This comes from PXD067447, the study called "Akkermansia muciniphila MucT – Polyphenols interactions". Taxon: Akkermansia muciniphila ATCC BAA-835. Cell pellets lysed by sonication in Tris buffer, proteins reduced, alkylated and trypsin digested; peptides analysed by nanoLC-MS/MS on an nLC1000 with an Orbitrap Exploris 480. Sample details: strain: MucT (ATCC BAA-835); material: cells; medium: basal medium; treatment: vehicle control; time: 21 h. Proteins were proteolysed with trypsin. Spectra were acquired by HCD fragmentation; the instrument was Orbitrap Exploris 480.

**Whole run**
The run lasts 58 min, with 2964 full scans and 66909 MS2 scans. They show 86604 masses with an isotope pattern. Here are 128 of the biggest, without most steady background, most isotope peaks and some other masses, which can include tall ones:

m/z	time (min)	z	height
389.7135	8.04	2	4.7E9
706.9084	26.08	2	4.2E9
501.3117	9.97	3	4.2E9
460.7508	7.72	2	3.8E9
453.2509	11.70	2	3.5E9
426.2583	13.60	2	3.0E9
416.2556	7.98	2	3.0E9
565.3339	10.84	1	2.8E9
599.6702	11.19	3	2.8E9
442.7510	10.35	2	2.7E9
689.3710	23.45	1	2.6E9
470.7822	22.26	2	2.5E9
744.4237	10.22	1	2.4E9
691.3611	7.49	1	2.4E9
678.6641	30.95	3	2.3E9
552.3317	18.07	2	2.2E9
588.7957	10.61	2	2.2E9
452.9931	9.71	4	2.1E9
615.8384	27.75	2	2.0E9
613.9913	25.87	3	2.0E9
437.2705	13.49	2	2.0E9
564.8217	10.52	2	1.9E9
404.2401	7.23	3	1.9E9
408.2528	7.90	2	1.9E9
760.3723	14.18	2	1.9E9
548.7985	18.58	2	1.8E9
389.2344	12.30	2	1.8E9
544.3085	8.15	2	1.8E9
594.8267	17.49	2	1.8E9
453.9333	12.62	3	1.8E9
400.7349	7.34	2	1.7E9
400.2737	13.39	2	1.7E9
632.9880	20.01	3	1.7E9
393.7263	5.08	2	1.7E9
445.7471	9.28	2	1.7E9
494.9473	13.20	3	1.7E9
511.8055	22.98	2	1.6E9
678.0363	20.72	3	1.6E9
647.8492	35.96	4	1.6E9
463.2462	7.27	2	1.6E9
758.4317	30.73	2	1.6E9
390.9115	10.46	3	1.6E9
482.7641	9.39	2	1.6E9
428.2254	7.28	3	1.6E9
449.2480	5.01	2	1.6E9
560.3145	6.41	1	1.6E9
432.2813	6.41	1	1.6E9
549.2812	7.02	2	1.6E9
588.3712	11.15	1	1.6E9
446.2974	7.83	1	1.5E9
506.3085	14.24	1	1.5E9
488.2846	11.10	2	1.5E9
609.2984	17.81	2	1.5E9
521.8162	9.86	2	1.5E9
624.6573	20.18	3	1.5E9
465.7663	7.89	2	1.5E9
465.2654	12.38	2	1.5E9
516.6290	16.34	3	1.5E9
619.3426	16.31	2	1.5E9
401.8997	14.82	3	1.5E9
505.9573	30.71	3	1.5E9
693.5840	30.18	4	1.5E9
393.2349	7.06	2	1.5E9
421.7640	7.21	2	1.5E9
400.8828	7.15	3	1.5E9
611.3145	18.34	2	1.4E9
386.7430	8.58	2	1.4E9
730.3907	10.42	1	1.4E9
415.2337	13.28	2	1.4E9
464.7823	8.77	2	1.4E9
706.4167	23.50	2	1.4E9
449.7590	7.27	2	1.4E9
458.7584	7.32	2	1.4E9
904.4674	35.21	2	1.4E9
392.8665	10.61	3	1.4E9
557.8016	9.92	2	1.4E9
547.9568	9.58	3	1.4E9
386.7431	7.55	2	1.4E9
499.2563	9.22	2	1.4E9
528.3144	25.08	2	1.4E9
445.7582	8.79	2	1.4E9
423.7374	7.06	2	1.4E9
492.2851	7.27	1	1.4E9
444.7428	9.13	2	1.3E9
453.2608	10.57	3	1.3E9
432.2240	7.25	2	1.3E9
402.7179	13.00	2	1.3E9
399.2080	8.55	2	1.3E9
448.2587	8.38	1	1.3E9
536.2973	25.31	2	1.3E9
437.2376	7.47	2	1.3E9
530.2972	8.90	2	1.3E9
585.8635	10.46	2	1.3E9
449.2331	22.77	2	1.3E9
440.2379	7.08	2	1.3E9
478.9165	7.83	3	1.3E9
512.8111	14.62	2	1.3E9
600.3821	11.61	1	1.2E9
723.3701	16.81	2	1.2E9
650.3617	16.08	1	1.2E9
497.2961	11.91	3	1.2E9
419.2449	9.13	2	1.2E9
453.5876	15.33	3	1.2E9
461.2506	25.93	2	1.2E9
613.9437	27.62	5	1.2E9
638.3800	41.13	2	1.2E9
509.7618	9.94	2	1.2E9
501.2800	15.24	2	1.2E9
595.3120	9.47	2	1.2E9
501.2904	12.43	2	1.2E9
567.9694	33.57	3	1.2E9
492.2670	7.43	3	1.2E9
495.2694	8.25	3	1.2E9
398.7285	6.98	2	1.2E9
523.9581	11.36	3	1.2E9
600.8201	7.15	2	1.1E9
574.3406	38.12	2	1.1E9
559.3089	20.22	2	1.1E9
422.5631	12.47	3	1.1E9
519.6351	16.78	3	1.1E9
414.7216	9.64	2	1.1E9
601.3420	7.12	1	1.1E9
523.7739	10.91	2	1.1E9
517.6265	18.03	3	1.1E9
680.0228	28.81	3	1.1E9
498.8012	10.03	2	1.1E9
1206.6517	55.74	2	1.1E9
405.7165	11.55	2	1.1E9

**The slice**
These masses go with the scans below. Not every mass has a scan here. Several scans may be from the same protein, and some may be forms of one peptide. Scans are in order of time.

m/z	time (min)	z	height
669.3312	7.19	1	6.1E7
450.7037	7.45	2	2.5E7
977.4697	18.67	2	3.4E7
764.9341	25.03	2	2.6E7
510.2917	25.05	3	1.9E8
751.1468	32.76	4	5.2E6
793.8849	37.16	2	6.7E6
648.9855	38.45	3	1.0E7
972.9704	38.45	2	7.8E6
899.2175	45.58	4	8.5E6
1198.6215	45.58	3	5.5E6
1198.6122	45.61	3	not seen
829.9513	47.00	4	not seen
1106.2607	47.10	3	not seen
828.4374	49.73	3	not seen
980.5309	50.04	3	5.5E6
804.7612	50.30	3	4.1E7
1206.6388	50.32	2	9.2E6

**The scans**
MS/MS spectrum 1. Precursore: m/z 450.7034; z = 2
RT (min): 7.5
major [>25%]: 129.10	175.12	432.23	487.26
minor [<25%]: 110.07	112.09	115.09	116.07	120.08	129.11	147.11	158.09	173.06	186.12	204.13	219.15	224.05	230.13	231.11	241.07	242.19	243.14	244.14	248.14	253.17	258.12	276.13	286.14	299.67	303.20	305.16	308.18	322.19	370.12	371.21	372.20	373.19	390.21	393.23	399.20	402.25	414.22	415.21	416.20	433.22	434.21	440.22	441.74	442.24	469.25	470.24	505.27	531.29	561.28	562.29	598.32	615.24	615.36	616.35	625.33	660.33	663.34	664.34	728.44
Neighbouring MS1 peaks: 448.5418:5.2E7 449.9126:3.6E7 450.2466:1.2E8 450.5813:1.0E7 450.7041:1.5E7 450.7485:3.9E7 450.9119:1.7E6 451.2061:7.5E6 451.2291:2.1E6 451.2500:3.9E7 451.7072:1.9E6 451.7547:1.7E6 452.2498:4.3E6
Candidates:
1) CHEEGGLR | probable, 90%
Protein: 3-dehydroquinate dehydratase (Amuc_1495, B2UL44)
Peaks accounted for: 110.07 immonium H; 112.09 immonium R-17; 129.11 immonium R; 158.09 y1-17; 175.12 y1; 241.07 b2; 370.12 b3; 399.20 y7^2+; 402.25 y4; 531.29 y5; 660.33 y6

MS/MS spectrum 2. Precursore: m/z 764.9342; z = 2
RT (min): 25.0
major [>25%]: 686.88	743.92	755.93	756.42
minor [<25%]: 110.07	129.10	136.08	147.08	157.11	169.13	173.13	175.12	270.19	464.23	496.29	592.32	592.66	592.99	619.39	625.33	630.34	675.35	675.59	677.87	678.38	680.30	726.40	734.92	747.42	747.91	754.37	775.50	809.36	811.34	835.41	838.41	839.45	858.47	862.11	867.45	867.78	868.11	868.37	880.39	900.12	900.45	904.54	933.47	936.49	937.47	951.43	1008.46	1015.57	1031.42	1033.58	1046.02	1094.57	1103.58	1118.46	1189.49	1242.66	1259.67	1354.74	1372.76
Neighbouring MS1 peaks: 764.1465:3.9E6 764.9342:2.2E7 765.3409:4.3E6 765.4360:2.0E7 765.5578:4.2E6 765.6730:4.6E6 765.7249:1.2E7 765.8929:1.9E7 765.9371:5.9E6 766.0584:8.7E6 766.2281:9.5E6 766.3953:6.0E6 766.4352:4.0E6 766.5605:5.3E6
Candidates:
1) RIPEEERFALLR | secure, 99%
Protein: 3-dehydroquinate dehydratase (Amuc_1495, B2UL44)
Peaks accounted for: 157.11 y1-18; 175.12 y1; 270.19 b2; 496.29 b4; 619.39 y5; 625.33 b5; 630.34 y10^2+; 677.87 b11^2+; 678.38 y11-17^2+; 686.88 y11^2+; 754.37 b6; 755.93 precursor-18^2+; 756.42 precursor-17^2+; 775.50 y6; 904.54 y7; 1015.57 y8-18; 1033.58 y8; 1242.66 y10-17; 1259.67 y10; 1354.74 b11; 1372.76 y11
Likely co-fragmented peptide: TLHPDNMAAGPASYGMTDTMGR (3+), giving 464.23 y4; 680.30 y6; 809.36 b7; 1008.46 b10; 1031.42 y9; 1118.46 y10; 1189.49 y11

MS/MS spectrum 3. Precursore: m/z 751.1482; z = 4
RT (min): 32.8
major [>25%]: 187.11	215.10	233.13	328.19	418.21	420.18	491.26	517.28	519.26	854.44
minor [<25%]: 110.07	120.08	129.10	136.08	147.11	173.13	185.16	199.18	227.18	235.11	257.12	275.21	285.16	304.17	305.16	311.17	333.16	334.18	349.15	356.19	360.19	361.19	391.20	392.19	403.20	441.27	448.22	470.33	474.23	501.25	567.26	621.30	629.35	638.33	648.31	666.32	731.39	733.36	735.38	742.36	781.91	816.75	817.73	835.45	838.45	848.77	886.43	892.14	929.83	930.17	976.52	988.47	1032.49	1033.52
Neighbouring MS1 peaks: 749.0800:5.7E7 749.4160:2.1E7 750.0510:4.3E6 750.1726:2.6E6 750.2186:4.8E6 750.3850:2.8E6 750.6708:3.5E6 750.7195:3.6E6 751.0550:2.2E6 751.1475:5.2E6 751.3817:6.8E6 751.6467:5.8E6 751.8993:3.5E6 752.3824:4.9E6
Candidates:
1) DVIIIGSTHDFQITPGVDYLREQEKK | probable, 90%
Protein: 3-dehydroquinate dehydratase (Amuc_1495, B2UL44)
Peaks accounted for: 110.07 immonium H; 120.08 immonium F; 129.10 y1-18; 136.08 immonium Y; 147.11 y1; 187.11 a2; 215.10 b2; 275.21 y2; 328.19 b3; 441.27 b4; 517.28 b10-18^2+; 731.39 y12^2+; 781.91 y13^2+; 816.75 y21^3+; 838.45 y14^2+; 854.44 y22^3+; 892.14 y23^3+; 929.83 y24^3+; 930.17 y24^3+ M+1; 1033.52 y17^2+

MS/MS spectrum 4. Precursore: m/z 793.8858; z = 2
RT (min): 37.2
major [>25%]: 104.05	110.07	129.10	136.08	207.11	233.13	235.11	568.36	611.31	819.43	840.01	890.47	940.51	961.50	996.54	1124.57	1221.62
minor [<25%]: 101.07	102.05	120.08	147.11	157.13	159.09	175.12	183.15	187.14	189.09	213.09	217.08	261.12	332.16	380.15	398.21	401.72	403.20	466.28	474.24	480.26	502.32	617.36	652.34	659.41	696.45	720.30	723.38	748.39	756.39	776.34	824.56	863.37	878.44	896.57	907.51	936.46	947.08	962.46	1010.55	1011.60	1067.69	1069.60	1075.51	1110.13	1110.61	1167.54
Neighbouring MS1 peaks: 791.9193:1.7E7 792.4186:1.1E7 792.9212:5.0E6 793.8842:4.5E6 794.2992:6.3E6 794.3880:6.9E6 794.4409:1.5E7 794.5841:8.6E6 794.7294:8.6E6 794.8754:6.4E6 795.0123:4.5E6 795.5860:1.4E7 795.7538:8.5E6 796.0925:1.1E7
Candidates:
1) AYMPYAAAMDIEIK | secure, 99%
Protein: 3-dehydroquinate dehydratase (Amuc_1495, B2UL44)
Peaks accounted for: 102.05 immonium E; 104.05 immonium M; 129.10 y1-18; 136.08 immonium Y; 147.11 y1; 207.11 a2; 235.11 b2; 332.16 internal-PYA; 403.20 internal-PYAA; 474.24 internal-PYAAA; 502.32 y4; 611.31 y11^2+; 617.36 y5; 748.39 y6; 819.43 y7; 890.47 y8; 961.50 y9; 1124.57 y10; 1221.62 y11

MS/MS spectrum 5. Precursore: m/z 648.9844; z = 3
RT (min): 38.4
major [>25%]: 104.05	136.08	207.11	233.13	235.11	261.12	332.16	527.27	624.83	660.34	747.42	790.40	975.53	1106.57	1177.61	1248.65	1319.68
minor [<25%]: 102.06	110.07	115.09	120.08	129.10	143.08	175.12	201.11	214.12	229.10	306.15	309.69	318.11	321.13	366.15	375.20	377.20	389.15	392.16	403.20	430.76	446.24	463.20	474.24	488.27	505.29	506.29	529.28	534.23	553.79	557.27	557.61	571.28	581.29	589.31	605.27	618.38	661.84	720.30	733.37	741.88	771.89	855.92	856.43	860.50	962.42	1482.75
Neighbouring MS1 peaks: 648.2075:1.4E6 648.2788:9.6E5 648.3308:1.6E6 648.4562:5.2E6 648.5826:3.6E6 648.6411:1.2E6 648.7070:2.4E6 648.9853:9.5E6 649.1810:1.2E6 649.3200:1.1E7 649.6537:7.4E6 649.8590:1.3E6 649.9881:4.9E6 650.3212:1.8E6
Relative to scan 4, the neutral mass is about 358.17 Da heavier. The peaks in common include that scan's b2. Shifted by that mass: scan 4's y1 to 505.29 (y4 here), y4 to 860.50 (y7 here), y5 to 975.53 (y8 here), y6 to 1106.57 (y9 here), y7 to 1177.61 (y10 here).
Candidates:
1) AYMPYAAAMDIEIKAMR | secure, 99%
Protein: 3-dehydroquinate dehydratase (Amuc_1495, B2UL44)
Peaks accounted for: 102.06 immonium E; 104.05 immonium M; 115.09 internal-AA-28; 136.08 immonium Y; 143.08 internal-AA; 175.12 y1; 207.11 a2; 214.12 internal-AAA; 233.13 internal-PY-28; 235.11 b2; 261.12 internal-PY; 306.15 internal-YAA; 309.69 y5^2+; 318.11 internal-AMD; 332.16 internal-PYA; 366.15 b3; 377.20 y3; 389.15 internal-AAMD; 392.16 internal-YMP; 403.20 internal-PYAA; 430.76 y7^2+; 463.20 b4; 474.24 internal-PYAAA; 488.27 y8^2+; 505.29 y4; 527.27 y14^3+; 553.79 y9^2+; 589.31 y10^2+; 605.27 internal-PYAAAM; 618.38 y5; 624.83 y11^2+; 660.34 y12^2+; 741.88 y13^2+; 747.42 y6; 790.40 y14^2+; 855.92 y15^2+; 856.43 y15^2+ M+1; 860.50 y7; 975.53 y8; 1106.57 y9; 1177.61 y10; 1248.65 y11; 1319.68 y12; 1482.75 y13

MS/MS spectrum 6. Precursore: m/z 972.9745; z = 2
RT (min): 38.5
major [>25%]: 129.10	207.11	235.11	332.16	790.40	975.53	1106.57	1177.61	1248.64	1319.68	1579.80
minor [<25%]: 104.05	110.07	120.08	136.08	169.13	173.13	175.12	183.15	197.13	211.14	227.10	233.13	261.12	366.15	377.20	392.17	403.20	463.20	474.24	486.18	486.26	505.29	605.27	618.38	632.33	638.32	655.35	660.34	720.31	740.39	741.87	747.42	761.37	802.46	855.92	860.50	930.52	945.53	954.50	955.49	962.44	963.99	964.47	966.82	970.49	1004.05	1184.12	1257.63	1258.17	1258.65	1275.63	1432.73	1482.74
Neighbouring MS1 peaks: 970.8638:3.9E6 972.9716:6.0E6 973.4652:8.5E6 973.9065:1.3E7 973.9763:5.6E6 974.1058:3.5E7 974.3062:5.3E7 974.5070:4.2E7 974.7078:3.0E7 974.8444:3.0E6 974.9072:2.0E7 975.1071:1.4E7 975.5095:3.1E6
Same neutral mass as scan 5, at another charge and at about the same time. Recurring here: scan 5's y10, y11, y12, y12^2+, y13, y13^2+, y14^2+ and y15^2+.
Candidates:
1) AYMPYAAAMDIEIKAMR | secure, 99%
Protein: 3-dehydroquinate dehydratase (Amuc_1495, B2UL44)
Peaks accounted for: 104.05 immonium M; 136.08 immonium Y; 175.12 y1; 207.11 a2; 233.13 internal-PY-28; 235.11 b2; 261.12 internal-PY; 332.16 internal-PYA; 366.15 b3; 377.20 y3; 392.17 internal-YMP; 403.20 internal-PYAA; 463.20 b4; 505.29 y4; 605.27 internal-PYAAAM; 618.38 y5; 660.34 y12^2+; 741.87 y13^2+; 747.42 y6; 790.40 y14^2+; 855.92 y15^2+; 860.50 y7; 964.47 precursor-17^2+; 975.53 y8; 1106.57 y9; 1177.61 y10; 1248.64 y11; 1319.68 y12; 1482.74 y13; 1579.80 y14
Likely co-fragmented peptide: SLIGRGAFQETDVFGM(ox)TAPIVKHSYLVTDPEELPR (4+), giving 740.39 y6; 802.46 b8; 930.52 b9; 1275.63 b12

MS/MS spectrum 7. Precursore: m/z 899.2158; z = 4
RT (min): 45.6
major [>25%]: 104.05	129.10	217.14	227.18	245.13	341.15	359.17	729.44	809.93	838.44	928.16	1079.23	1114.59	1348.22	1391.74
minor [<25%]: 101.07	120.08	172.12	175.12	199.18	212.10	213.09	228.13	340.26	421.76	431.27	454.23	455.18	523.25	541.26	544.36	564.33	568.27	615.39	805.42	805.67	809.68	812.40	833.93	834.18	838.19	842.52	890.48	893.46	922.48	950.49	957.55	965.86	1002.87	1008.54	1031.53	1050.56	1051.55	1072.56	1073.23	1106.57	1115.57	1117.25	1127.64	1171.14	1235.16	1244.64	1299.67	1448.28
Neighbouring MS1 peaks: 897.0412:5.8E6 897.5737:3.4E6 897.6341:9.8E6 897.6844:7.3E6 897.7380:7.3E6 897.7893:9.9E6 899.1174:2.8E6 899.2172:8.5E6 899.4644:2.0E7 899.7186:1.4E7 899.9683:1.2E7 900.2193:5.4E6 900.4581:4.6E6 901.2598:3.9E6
Candidates:
1) MINPDQLSPEQIQSIRTWAEEGLDLNAIQKR | secure, 99%
Protein: Uncharacterized protein (Amuc_1127, B2UR68)
Peaks accounted for: 101.07 immonium Q; 104.05 immonium M; 175.12 y1; 212.10 internal-NP; 213.09 internal-PD; 217.14 a2; 228.13 internal-IN; 245.13 b2; 341.15 internal-PDQ; 359.17 b3; 421.76 y7^2+; 431.27 y3; 454.23 internal-PDQL; 541.26 internal-PDQLS; 544.36 y4; 564.33 y10^2+; 615.39 y5; 729.44 y6; 809.68 y28^4+; 809.93 y28^4+ M+1; 812.40 b7; 838.19 y29^4+; 838.44 y29^4+ M+1; 842.52 y7; 928.16 y24^3+; 950.49 y16^2+; 957.55 y8; 965.86 y25^3+; 1008.54 y26^3+; 1050.56 y18^2+; 1079.23 y28^3+; 1114.59 y19^2+; 1117.25 y29^3+; 1127.64 y10; 1171.14 y20^2+; 1235.16 y21^2+; 1299.67 y22^2+; 1348.22 y23^2+; 1391.74 y24^2+; 1448.28 y25^2+

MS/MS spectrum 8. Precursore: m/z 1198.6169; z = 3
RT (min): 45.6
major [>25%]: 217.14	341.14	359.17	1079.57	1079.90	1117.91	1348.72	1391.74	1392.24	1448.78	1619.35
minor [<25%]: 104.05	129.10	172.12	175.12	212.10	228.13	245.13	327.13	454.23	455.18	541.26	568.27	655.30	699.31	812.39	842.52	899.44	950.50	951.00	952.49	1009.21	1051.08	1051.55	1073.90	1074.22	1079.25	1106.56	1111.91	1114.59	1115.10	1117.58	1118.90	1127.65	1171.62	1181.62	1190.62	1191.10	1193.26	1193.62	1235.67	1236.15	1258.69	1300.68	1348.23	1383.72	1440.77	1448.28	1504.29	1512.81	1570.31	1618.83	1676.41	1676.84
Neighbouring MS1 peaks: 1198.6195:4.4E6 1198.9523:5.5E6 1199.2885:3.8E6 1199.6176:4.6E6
The same neutral mass as scan 7, in a different charge state and at about the same time. Shared peaks include scan 7's y1, y7, y10, y16^2+, y19^2+, y23^2+, y24^2+ and y25^2+.
Candidates:
1) MINPDQLSPEQIQSIRTWAEEGLDLNAIQKR | probable, 90%
Protein: Uncharacterized protein (Amuc_1127, B2UR68)
Peaks accounted for: 104.05 immonium M; 175.12 y1; 217.14 a2; 245.13 b2; 327.13 internal-NPD; 341.14 internal-PDQ; 359.17 b3; 454.23 internal-PDQL; 541.26 internal-PDQLS; 699.31 b6; 812.39 b7; 842.52 y7; 899.44 b8; 950.50 y16^2+; 951.00 y16^2+ M+1; 1114.59 y19^2+; 1115.10 y19^2+ M+1; 1127.65 y10; 1348.23 y23^2+; 1391.74 y24^2+; 1392.24 y24^2+ M+1; 1448.28 y25^2+; 1676.84 b15-18

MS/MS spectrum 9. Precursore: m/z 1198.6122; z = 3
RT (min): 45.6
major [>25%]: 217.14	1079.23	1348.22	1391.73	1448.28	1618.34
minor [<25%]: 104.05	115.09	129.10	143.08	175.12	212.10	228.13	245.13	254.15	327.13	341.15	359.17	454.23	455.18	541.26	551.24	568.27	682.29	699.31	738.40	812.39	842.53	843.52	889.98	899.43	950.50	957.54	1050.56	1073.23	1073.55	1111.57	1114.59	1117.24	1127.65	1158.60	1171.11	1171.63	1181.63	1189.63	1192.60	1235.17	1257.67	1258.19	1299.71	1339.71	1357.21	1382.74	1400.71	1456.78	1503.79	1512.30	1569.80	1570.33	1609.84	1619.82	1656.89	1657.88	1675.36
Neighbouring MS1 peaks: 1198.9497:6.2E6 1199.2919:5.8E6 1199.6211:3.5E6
The same precursor as scan 8 and at about the same time. Recurring here: scan 8's y1, y7, y10, y16^2+, y19^2+, y23^2+, y24^2+ and y25^2+.
Candidates:
1) MINPDQLSPEQIQSIRTWAEEGLDLNAIQKR | probable, 90%
Protein: Uncharacterized protein (Amuc_1127, B2UR68)
Peaks accounted for: 104.05 immonium M; 175.12 y1; 212.10 internal-NP; 217.14 a2; 228.13 internal-IN; 245.13 b2; 327.13 internal-NPD; 341.15 internal-PDQ; 359.17 b3; 454.23 internal-PDQL; 541.26 internal-PDQLS; 682.29 b6-17; 699.31 b6; 812.39 b7; 842.53 y7; 899.43 b8; 950.50 y16^2+; 957.54 y8; 1050.56 y18^2+; 1079.23 y28^3+; 1114.59 y19^2+; 1117.24 y29^3+; 1127.65 y10; 1192.60 precursor-18^3+; 1235.17 y21^2+; 1299.71 y22^2+; 1339.71 y23-17^2+; 1348.22 y23^2+; 1382.74 y24-18^2+; 1391.73 y24^2+; 1448.28 y25^2+; 1456.78 y13; 1503.79 y26-17^2+; 1512.30 y26^2+; 1569.80 y27^2+; 1609.84 y28-17^2+; 1618.34 y28^2+; 1675.36 y29^2+

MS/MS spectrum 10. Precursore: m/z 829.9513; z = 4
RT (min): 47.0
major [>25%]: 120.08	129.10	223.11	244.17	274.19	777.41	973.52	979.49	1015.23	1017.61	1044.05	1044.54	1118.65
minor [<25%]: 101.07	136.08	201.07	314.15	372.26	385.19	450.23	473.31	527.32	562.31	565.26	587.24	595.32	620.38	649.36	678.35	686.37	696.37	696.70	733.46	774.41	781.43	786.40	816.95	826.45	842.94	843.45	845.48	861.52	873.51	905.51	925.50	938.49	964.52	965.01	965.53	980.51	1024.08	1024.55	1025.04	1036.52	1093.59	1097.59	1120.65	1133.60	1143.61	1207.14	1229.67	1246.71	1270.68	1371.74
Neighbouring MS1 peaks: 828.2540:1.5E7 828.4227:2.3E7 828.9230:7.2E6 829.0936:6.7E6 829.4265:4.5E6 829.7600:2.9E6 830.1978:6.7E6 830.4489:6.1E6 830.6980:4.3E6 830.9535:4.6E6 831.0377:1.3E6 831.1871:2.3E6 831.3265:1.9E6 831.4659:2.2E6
Candidates:
1) SYKADIVKFAFTPCLASDIQTGVQLFTKPK | secure, 99%
Protein: 3-dehydroquinate dehydratase (Amuc_1495, B2UL44)
Peaks accounted for: 101.07 immonium Q; 120.08 immonium F; 129.10 y1-18; 136.08 immonium Y; 201.07 internal-PC; 223.11 a2; 244.17 y2; 314.15 internal-PCL; 372.26 y3; 385.19 internal-PCLA; 450.23 b4; 473.31 y4; 562.31 b10^2+; 565.26 b5; 620.38 y5; 649.36 y18^3+; 678.35 b6; 686.37 b12^2+; 733.46 y6; 777.41 b7; 781.43 y14^2+; 786.40 b14^2+; 816.95 y15^2+; 842.94 b15^2+; 843.45 b15^2+ M+1; 861.52 y7; 873.51 y16^2+; 905.51 b8; 964.52 y18-18^2+; 965.01 y18-17^2+; 973.52 y18^2+; 979.49 b18^2+; 1017.61 y9; 1097.59 y20^2+; 1118.65 y10; 1229.67 y11-17; 1246.71 y11; 1270.68 b11; 1371.74 b12

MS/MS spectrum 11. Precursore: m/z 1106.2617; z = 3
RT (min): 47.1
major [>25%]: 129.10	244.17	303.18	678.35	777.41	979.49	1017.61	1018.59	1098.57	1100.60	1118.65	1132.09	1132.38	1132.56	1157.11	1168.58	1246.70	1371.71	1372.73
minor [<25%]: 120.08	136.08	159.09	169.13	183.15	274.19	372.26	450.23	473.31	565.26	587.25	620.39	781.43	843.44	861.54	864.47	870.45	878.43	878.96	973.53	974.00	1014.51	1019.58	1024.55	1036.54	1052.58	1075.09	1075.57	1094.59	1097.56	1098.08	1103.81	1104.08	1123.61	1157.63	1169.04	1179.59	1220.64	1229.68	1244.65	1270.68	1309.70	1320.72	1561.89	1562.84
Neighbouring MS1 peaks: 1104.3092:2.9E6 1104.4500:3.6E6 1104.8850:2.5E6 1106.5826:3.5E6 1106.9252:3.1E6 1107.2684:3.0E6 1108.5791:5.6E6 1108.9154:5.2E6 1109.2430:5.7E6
The same neutral mass as scan 10, in a different charge state and at about the same time. Shared peaks include scan 10's y3, y4, y5, y9, y10, y11, y14^2+ and y18^2+.
Candidates:
1) SYKADIVKFAFTPCLASDIQTGVQLFTKPK | secure, 99%
Protein: 3-dehydroquinate dehydratase (Amuc_1495, B2UL44)
Peaks accounted for: 120.08 immonium F; 129.10 y1-18; 136.08 immonium Y; 244.17 y2; 372.26 y3; 450.23 b4; 473.31 y4; 565.26 b5; 587.25 internal-PCLASD; 620.39 y5; 678.35 b6; 777.41 b7; 781.43 y14^2+; 864.47 y16-18^2+; 973.53 y18^2+; 979.49 b18^2+; 1017.61 y9; 1052.58 b9; 1100.60 precursor-17^3+; 1118.65 y10; 1123.61 b10; 1229.68 y11-17; 1246.70 y11; 1270.68 b11; 1371.71 b12; 1561.89 y14

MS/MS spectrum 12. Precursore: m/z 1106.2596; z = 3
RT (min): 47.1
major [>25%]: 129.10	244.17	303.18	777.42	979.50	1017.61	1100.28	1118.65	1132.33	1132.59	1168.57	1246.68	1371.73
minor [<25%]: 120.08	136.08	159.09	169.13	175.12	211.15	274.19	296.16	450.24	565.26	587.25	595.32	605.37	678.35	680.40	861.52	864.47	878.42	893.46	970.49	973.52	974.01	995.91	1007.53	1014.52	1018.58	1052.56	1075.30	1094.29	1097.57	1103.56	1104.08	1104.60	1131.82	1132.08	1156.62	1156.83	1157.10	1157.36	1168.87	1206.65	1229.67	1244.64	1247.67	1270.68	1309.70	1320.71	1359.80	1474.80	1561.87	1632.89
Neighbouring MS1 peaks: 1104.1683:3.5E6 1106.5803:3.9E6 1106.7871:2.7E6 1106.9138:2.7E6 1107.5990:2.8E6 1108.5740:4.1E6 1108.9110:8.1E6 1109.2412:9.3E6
The same precursor as scan 11 and at about the same time. Recurring here: that scan's b11, b12, b18^2+, y2, y9, y10, y14 and y18^2+.
Candidates:
1) SYKADIVKFAFTPCLASDIQTGVQLFTKPK | secure, 99%
Protein: 3-dehydroquinate dehydratase (Amuc_1495, B2UL44)
Peaks accounted for: 120.08 immonium F; 129.10 y1-18; 136.08 immonium Y; 244.17 y2; 450.24 b4; 565.26 b5; 587.25 internal-PCLASD; 678.35 b6; 680.40 y12^2+; 777.42 b7; 861.52 y7; 864.47 y16-18^2+; 970.49 b18-18^2+; 973.52 y18^2+; 979.50 b18^2+; 1017.61 y9; 1052.56 b9; 1097.57 y20^2+; 1118.65 y10; 1206.65 y22^2+; 1229.67 y11-17; 1270.68 b11; 1359.80 y12; 1371.73 b12; 1474.80 y13; 1561.87 y14; 1632.89 y15

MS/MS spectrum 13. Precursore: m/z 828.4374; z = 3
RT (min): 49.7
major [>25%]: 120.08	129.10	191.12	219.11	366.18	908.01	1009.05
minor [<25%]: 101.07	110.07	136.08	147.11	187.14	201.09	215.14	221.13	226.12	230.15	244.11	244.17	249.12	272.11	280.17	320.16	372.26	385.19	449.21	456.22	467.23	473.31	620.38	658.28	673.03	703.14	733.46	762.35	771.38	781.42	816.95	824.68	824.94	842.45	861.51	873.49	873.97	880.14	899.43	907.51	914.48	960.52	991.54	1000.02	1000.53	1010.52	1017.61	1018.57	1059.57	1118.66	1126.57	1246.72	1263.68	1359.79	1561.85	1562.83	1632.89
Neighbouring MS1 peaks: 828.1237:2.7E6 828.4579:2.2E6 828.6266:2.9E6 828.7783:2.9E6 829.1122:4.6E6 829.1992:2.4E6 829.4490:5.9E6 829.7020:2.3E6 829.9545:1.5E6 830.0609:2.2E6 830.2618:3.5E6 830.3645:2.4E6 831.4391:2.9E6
Compared with scan 12, this peptide measures about 833.47 Da lighter. Shared peaks include that scan's y2, y7, y9, y10, y12, y14 and y15.
Candidates:
1) FAFTPC(pam)LASDIQTGVQLFTKPK | probable, 90%
Protein: 3-dehydroquinate dehydratase (Amuc_1495, B2UL44)
Peaks accounted for: 101.07 immonium Q; 120.08 immonium F; 129.10 y1-18; 147.11 y1; 191.12 a2; 219.11 b2; 221.13 internal-FT-28; 230.15 internal-TK; 244.11 internal-PC(pam)-28; 244.17 y2; 249.12 internal-FT; 272.11 internal-PC(pam); 320.16 internal-AFT; 366.18 b3; 372.26 y3; 385.19 internal-PC(pam)L; 449.21 b4-18; 456.22 internal-PC(pam)LA; 467.23 b4; 473.31 y4; 620.38 y5; 658.28 internal-PC(pam)LASD; 733.46 y6; 781.42 y14^2+; 816.95 y15^2+; 861.51 y7; 873.49 y16^2+; 960.52 y17^2+; 1000.02 y18-18^2+; 1000.53 y18-17^2+; 1009.05 y18^2+; 1017.61 y9; 1059.57 y19^2+; 1118.66 y10; 1246.72 y11; 1359.79 y12; 1561.85 y14; 1632.89 y15

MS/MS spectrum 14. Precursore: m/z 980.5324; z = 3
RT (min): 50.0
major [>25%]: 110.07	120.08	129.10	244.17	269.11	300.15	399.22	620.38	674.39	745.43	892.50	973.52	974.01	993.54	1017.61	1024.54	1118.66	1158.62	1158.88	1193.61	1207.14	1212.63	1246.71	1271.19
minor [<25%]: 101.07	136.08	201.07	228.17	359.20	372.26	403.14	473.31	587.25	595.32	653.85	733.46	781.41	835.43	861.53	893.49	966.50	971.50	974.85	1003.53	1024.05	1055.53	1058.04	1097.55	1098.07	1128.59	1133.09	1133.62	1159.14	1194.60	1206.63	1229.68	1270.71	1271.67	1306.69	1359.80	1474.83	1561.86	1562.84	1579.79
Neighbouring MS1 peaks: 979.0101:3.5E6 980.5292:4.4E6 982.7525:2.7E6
Candidates:
1) ADIVKFAFTPCLASDIQTGVQLFTKPK at M+1 | secure, 99%
Protein: 3-dehydroquinate dehydratase (Amuc_1495, B2UL44)
Peaks accounted for: 101.07 immonium Q; 120.08 immonium F; 129.10 y1-18; 201.07 internal-PC; 228.17 internal-VK; 244.17 y2; 300.15 b3; 372.26 y3; 399.22 b4; 473.31 y4; 587.25 internal-PCLASD; 620.38 y5; 653.85 b12^2+; 674.39 b6; 733.46 y6; 745.43 b7; 861.53 y7; 892.50 b8; 973.52 y18^2+; 993.54 b9; 1017.61 y9; 1024.05 y19^2+; 1024.54 y19^2+ M+1; 1118.66 y10; 1133.09 y21^2+; 1193.61 b11; 1206.63 y22^2+; 1207.14 y22^2+ M+1; 1229.68 y11-17; 1246.71 y11; 1306.69 b12; 1359.80 y12; 1474.83 y13; 1561.86 y14; 1579.79 b15

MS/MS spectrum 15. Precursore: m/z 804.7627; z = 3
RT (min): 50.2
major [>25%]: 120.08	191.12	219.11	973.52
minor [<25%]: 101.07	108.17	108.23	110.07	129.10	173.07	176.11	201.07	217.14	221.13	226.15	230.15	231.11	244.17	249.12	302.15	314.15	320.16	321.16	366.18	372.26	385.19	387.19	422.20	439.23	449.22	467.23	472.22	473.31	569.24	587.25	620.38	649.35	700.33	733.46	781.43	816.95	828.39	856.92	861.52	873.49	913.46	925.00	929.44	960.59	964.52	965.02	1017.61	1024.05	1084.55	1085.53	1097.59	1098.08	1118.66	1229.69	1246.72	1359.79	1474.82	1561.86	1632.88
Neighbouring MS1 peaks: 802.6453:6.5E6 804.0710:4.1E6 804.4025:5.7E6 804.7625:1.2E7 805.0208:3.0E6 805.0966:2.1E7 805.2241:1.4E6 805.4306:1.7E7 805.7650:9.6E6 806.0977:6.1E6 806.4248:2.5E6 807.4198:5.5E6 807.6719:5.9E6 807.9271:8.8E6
Compared with scan 13, the neutral mass is about 71.02 Da lighter. Recurring here: scan 13's y10, y11, y12, y14, y14^2+, y15, y15^2+ and y16^2+. Shifted by that mass, divided by the ion's charge: scan 13's y17^2+ to 925.00, y18^2+ to 973.52, y19^2+ to 1024.05.
Candidates:
1) FAFTPCLASDIQTGVQLFTKPK | secure, 99%
Protein: 3-dehydroquinate dehydratase (Amuc_1495, B2UL44)
Peaks accounted for: 101.07 immonium Q; 120.08 immonium F; 129.10 y1-18; 173.07 internal-PC-28; 191.12 a2; 201.07 internal-PC; 219.11 b2; 221.13 internal-FT-28; 226.15 y2-18; 230.15 internal-TK; 231.11 internal-FT-18; 244.17 y2; 249.12 internal-FT; 314.15 internal-PCL; 320.16 internal-AFT; 366.18 b3; 372.26 y3; 385.19 internal-PCLA; 439.23 a4; 449.22 b4-18; 467.23 b4; 472.22 internal-PCLAS; 473.31 y4; 587.25 internal-PCLASD; 620.38 y5; 733.46 y6; 781.43 y14^2+; 816.95 y15^2+; 861.52 y7; 873.49 y16^2+; 925.00 y17^2+; 960.59 y8; 964.52 y18-18^2+; 965.02 y18-17^2+; 973.52 y18^2+; 1017.61 y9; 1024.05 y19^2+; 1118.66 y10; 1229.69 y11-17; 1246.72 y11; 1359.79 y12; 1474.82 y13; 1561.86 y14; 1632.88 y15

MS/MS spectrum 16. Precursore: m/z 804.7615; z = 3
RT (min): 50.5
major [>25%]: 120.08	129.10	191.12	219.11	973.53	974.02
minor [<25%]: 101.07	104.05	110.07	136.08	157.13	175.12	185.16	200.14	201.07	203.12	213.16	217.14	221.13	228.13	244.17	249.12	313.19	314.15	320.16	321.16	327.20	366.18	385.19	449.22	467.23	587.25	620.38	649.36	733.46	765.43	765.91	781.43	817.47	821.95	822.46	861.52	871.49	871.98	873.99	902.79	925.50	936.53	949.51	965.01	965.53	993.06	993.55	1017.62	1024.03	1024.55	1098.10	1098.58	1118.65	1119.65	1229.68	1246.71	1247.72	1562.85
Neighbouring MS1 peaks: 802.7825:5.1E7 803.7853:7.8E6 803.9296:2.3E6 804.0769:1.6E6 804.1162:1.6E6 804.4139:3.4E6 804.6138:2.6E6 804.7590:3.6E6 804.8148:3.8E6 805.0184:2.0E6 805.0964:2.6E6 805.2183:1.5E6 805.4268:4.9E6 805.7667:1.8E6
The same precursor as scan 15 and at about the same time. Recurring here: scan 15's y6, y7, y9, y10, y11, y14^2+, y18^2+ and y19^2+.
Candidates:
1) FAFTPCLASDIQTGVQLFTKPK | secure, 99%
Protein: 3-dehydroquinate dehydratase (Amuc_1495, B2UL44)
Peaks accounted for: 101.07 immonium Q; 120.08 immonium F; 129.10 y1-18; 191.12 a2; 219.11 b2; 244.17 y2; 314.15 internal-PCL; 320.16 internal-AFT; 327.20 internal-TKP; 366.18 b3; 385.19 internal-PCLA; 449.22 b4-18; 467.23 b4; 587.25 internal-PCLASD; 620.38 y5; 733.46 y6; 781.43 y14^2+; 861.52 y7; 965.01 y18-17^2+; 973.53 y18^2+; 1017.62 y9; 1024.03 y19^2+; 1118.65 y10; 1119.65 y10 M+1; 1229.68 y11-17; 1246.71 y11; 1247.72 y11 M+1

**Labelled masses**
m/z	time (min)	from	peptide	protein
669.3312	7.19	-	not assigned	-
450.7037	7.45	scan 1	CHEEGGLR	3-dehydroquinate dehydratase (B2UL44)
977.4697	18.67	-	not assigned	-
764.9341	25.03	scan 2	RIPEEERFALLR	3-dehydroquinate dehydratase (B2UL44)
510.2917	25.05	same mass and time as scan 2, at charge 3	RIPEEERFALLR	3-dehydroquinate dehydratase (B2UL44)
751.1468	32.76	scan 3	DVIIIGSTHDFQITPGVDYLREQEKK	3-dehydroquinate dehydratase (B2UL44)
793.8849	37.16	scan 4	AYMPYAAAMDIEIK	3-dehydroquinate dehydratase (B2UL44)
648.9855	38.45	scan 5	AYMPYAAAMDIEIKAMR	3-dehydroquinate dehydratase (B2UL44)
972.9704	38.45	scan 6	AYMPYAAAMDIEIKAMR	3-dehydroquinate dehydratase (B2UL44)
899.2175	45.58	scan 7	MINPDQLSPEQIQSIRTWAEEGLDLNAIQKR	Uncharacterized protein (B2UR68)
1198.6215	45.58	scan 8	MINPDQLSPEQIQSIRTWAEEGLDLNAIQKR	Uncharacterized protein (B2UR68)
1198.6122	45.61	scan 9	MINPDQLSPEQIQSIRTWAEEGLDLNAIQKR	Uncharacterized protein (B2UR68)
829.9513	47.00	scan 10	SYKADIVKFAFTPCLASDIQTGVQLFTKPK	3-dehydroquinate dehydratase (B2UL44)
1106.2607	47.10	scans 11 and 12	SYKADIVKFAFTPCLASDIQTGVQLFTKPK	3-dehydroquinate dehydratase (B2UL44)
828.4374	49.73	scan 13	FAFTPC(pam)LASDIQTGVQLFTKPK	3-dehydroquinate dehydratase (B2UL44)
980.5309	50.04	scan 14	ADIVKFAFTPCLASDIQTGVQLFTKPK at M+1	3-dehydroquinate dehydratase (B2UL44)
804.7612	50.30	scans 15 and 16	FAFTPCLASDIQTGVQLFTKPK	3-dehydroquinate dehydratase (B2UL44)
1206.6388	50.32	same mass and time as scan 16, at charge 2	FAFTPCLASDIQTGVQLFTKPK	3-dehydroquinate dehydratase (B2UL44)

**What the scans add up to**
- Scans 1, 2, 3, 4, 5, 6, 10, 11, 12, 13, 14, 15 and 16: 8 peptides of 3-dehydroquinate dehydratase (Amuc_1495, B2UL44). These scans cover residues 71-107, 120-145 and 148-177 of its 235 residues.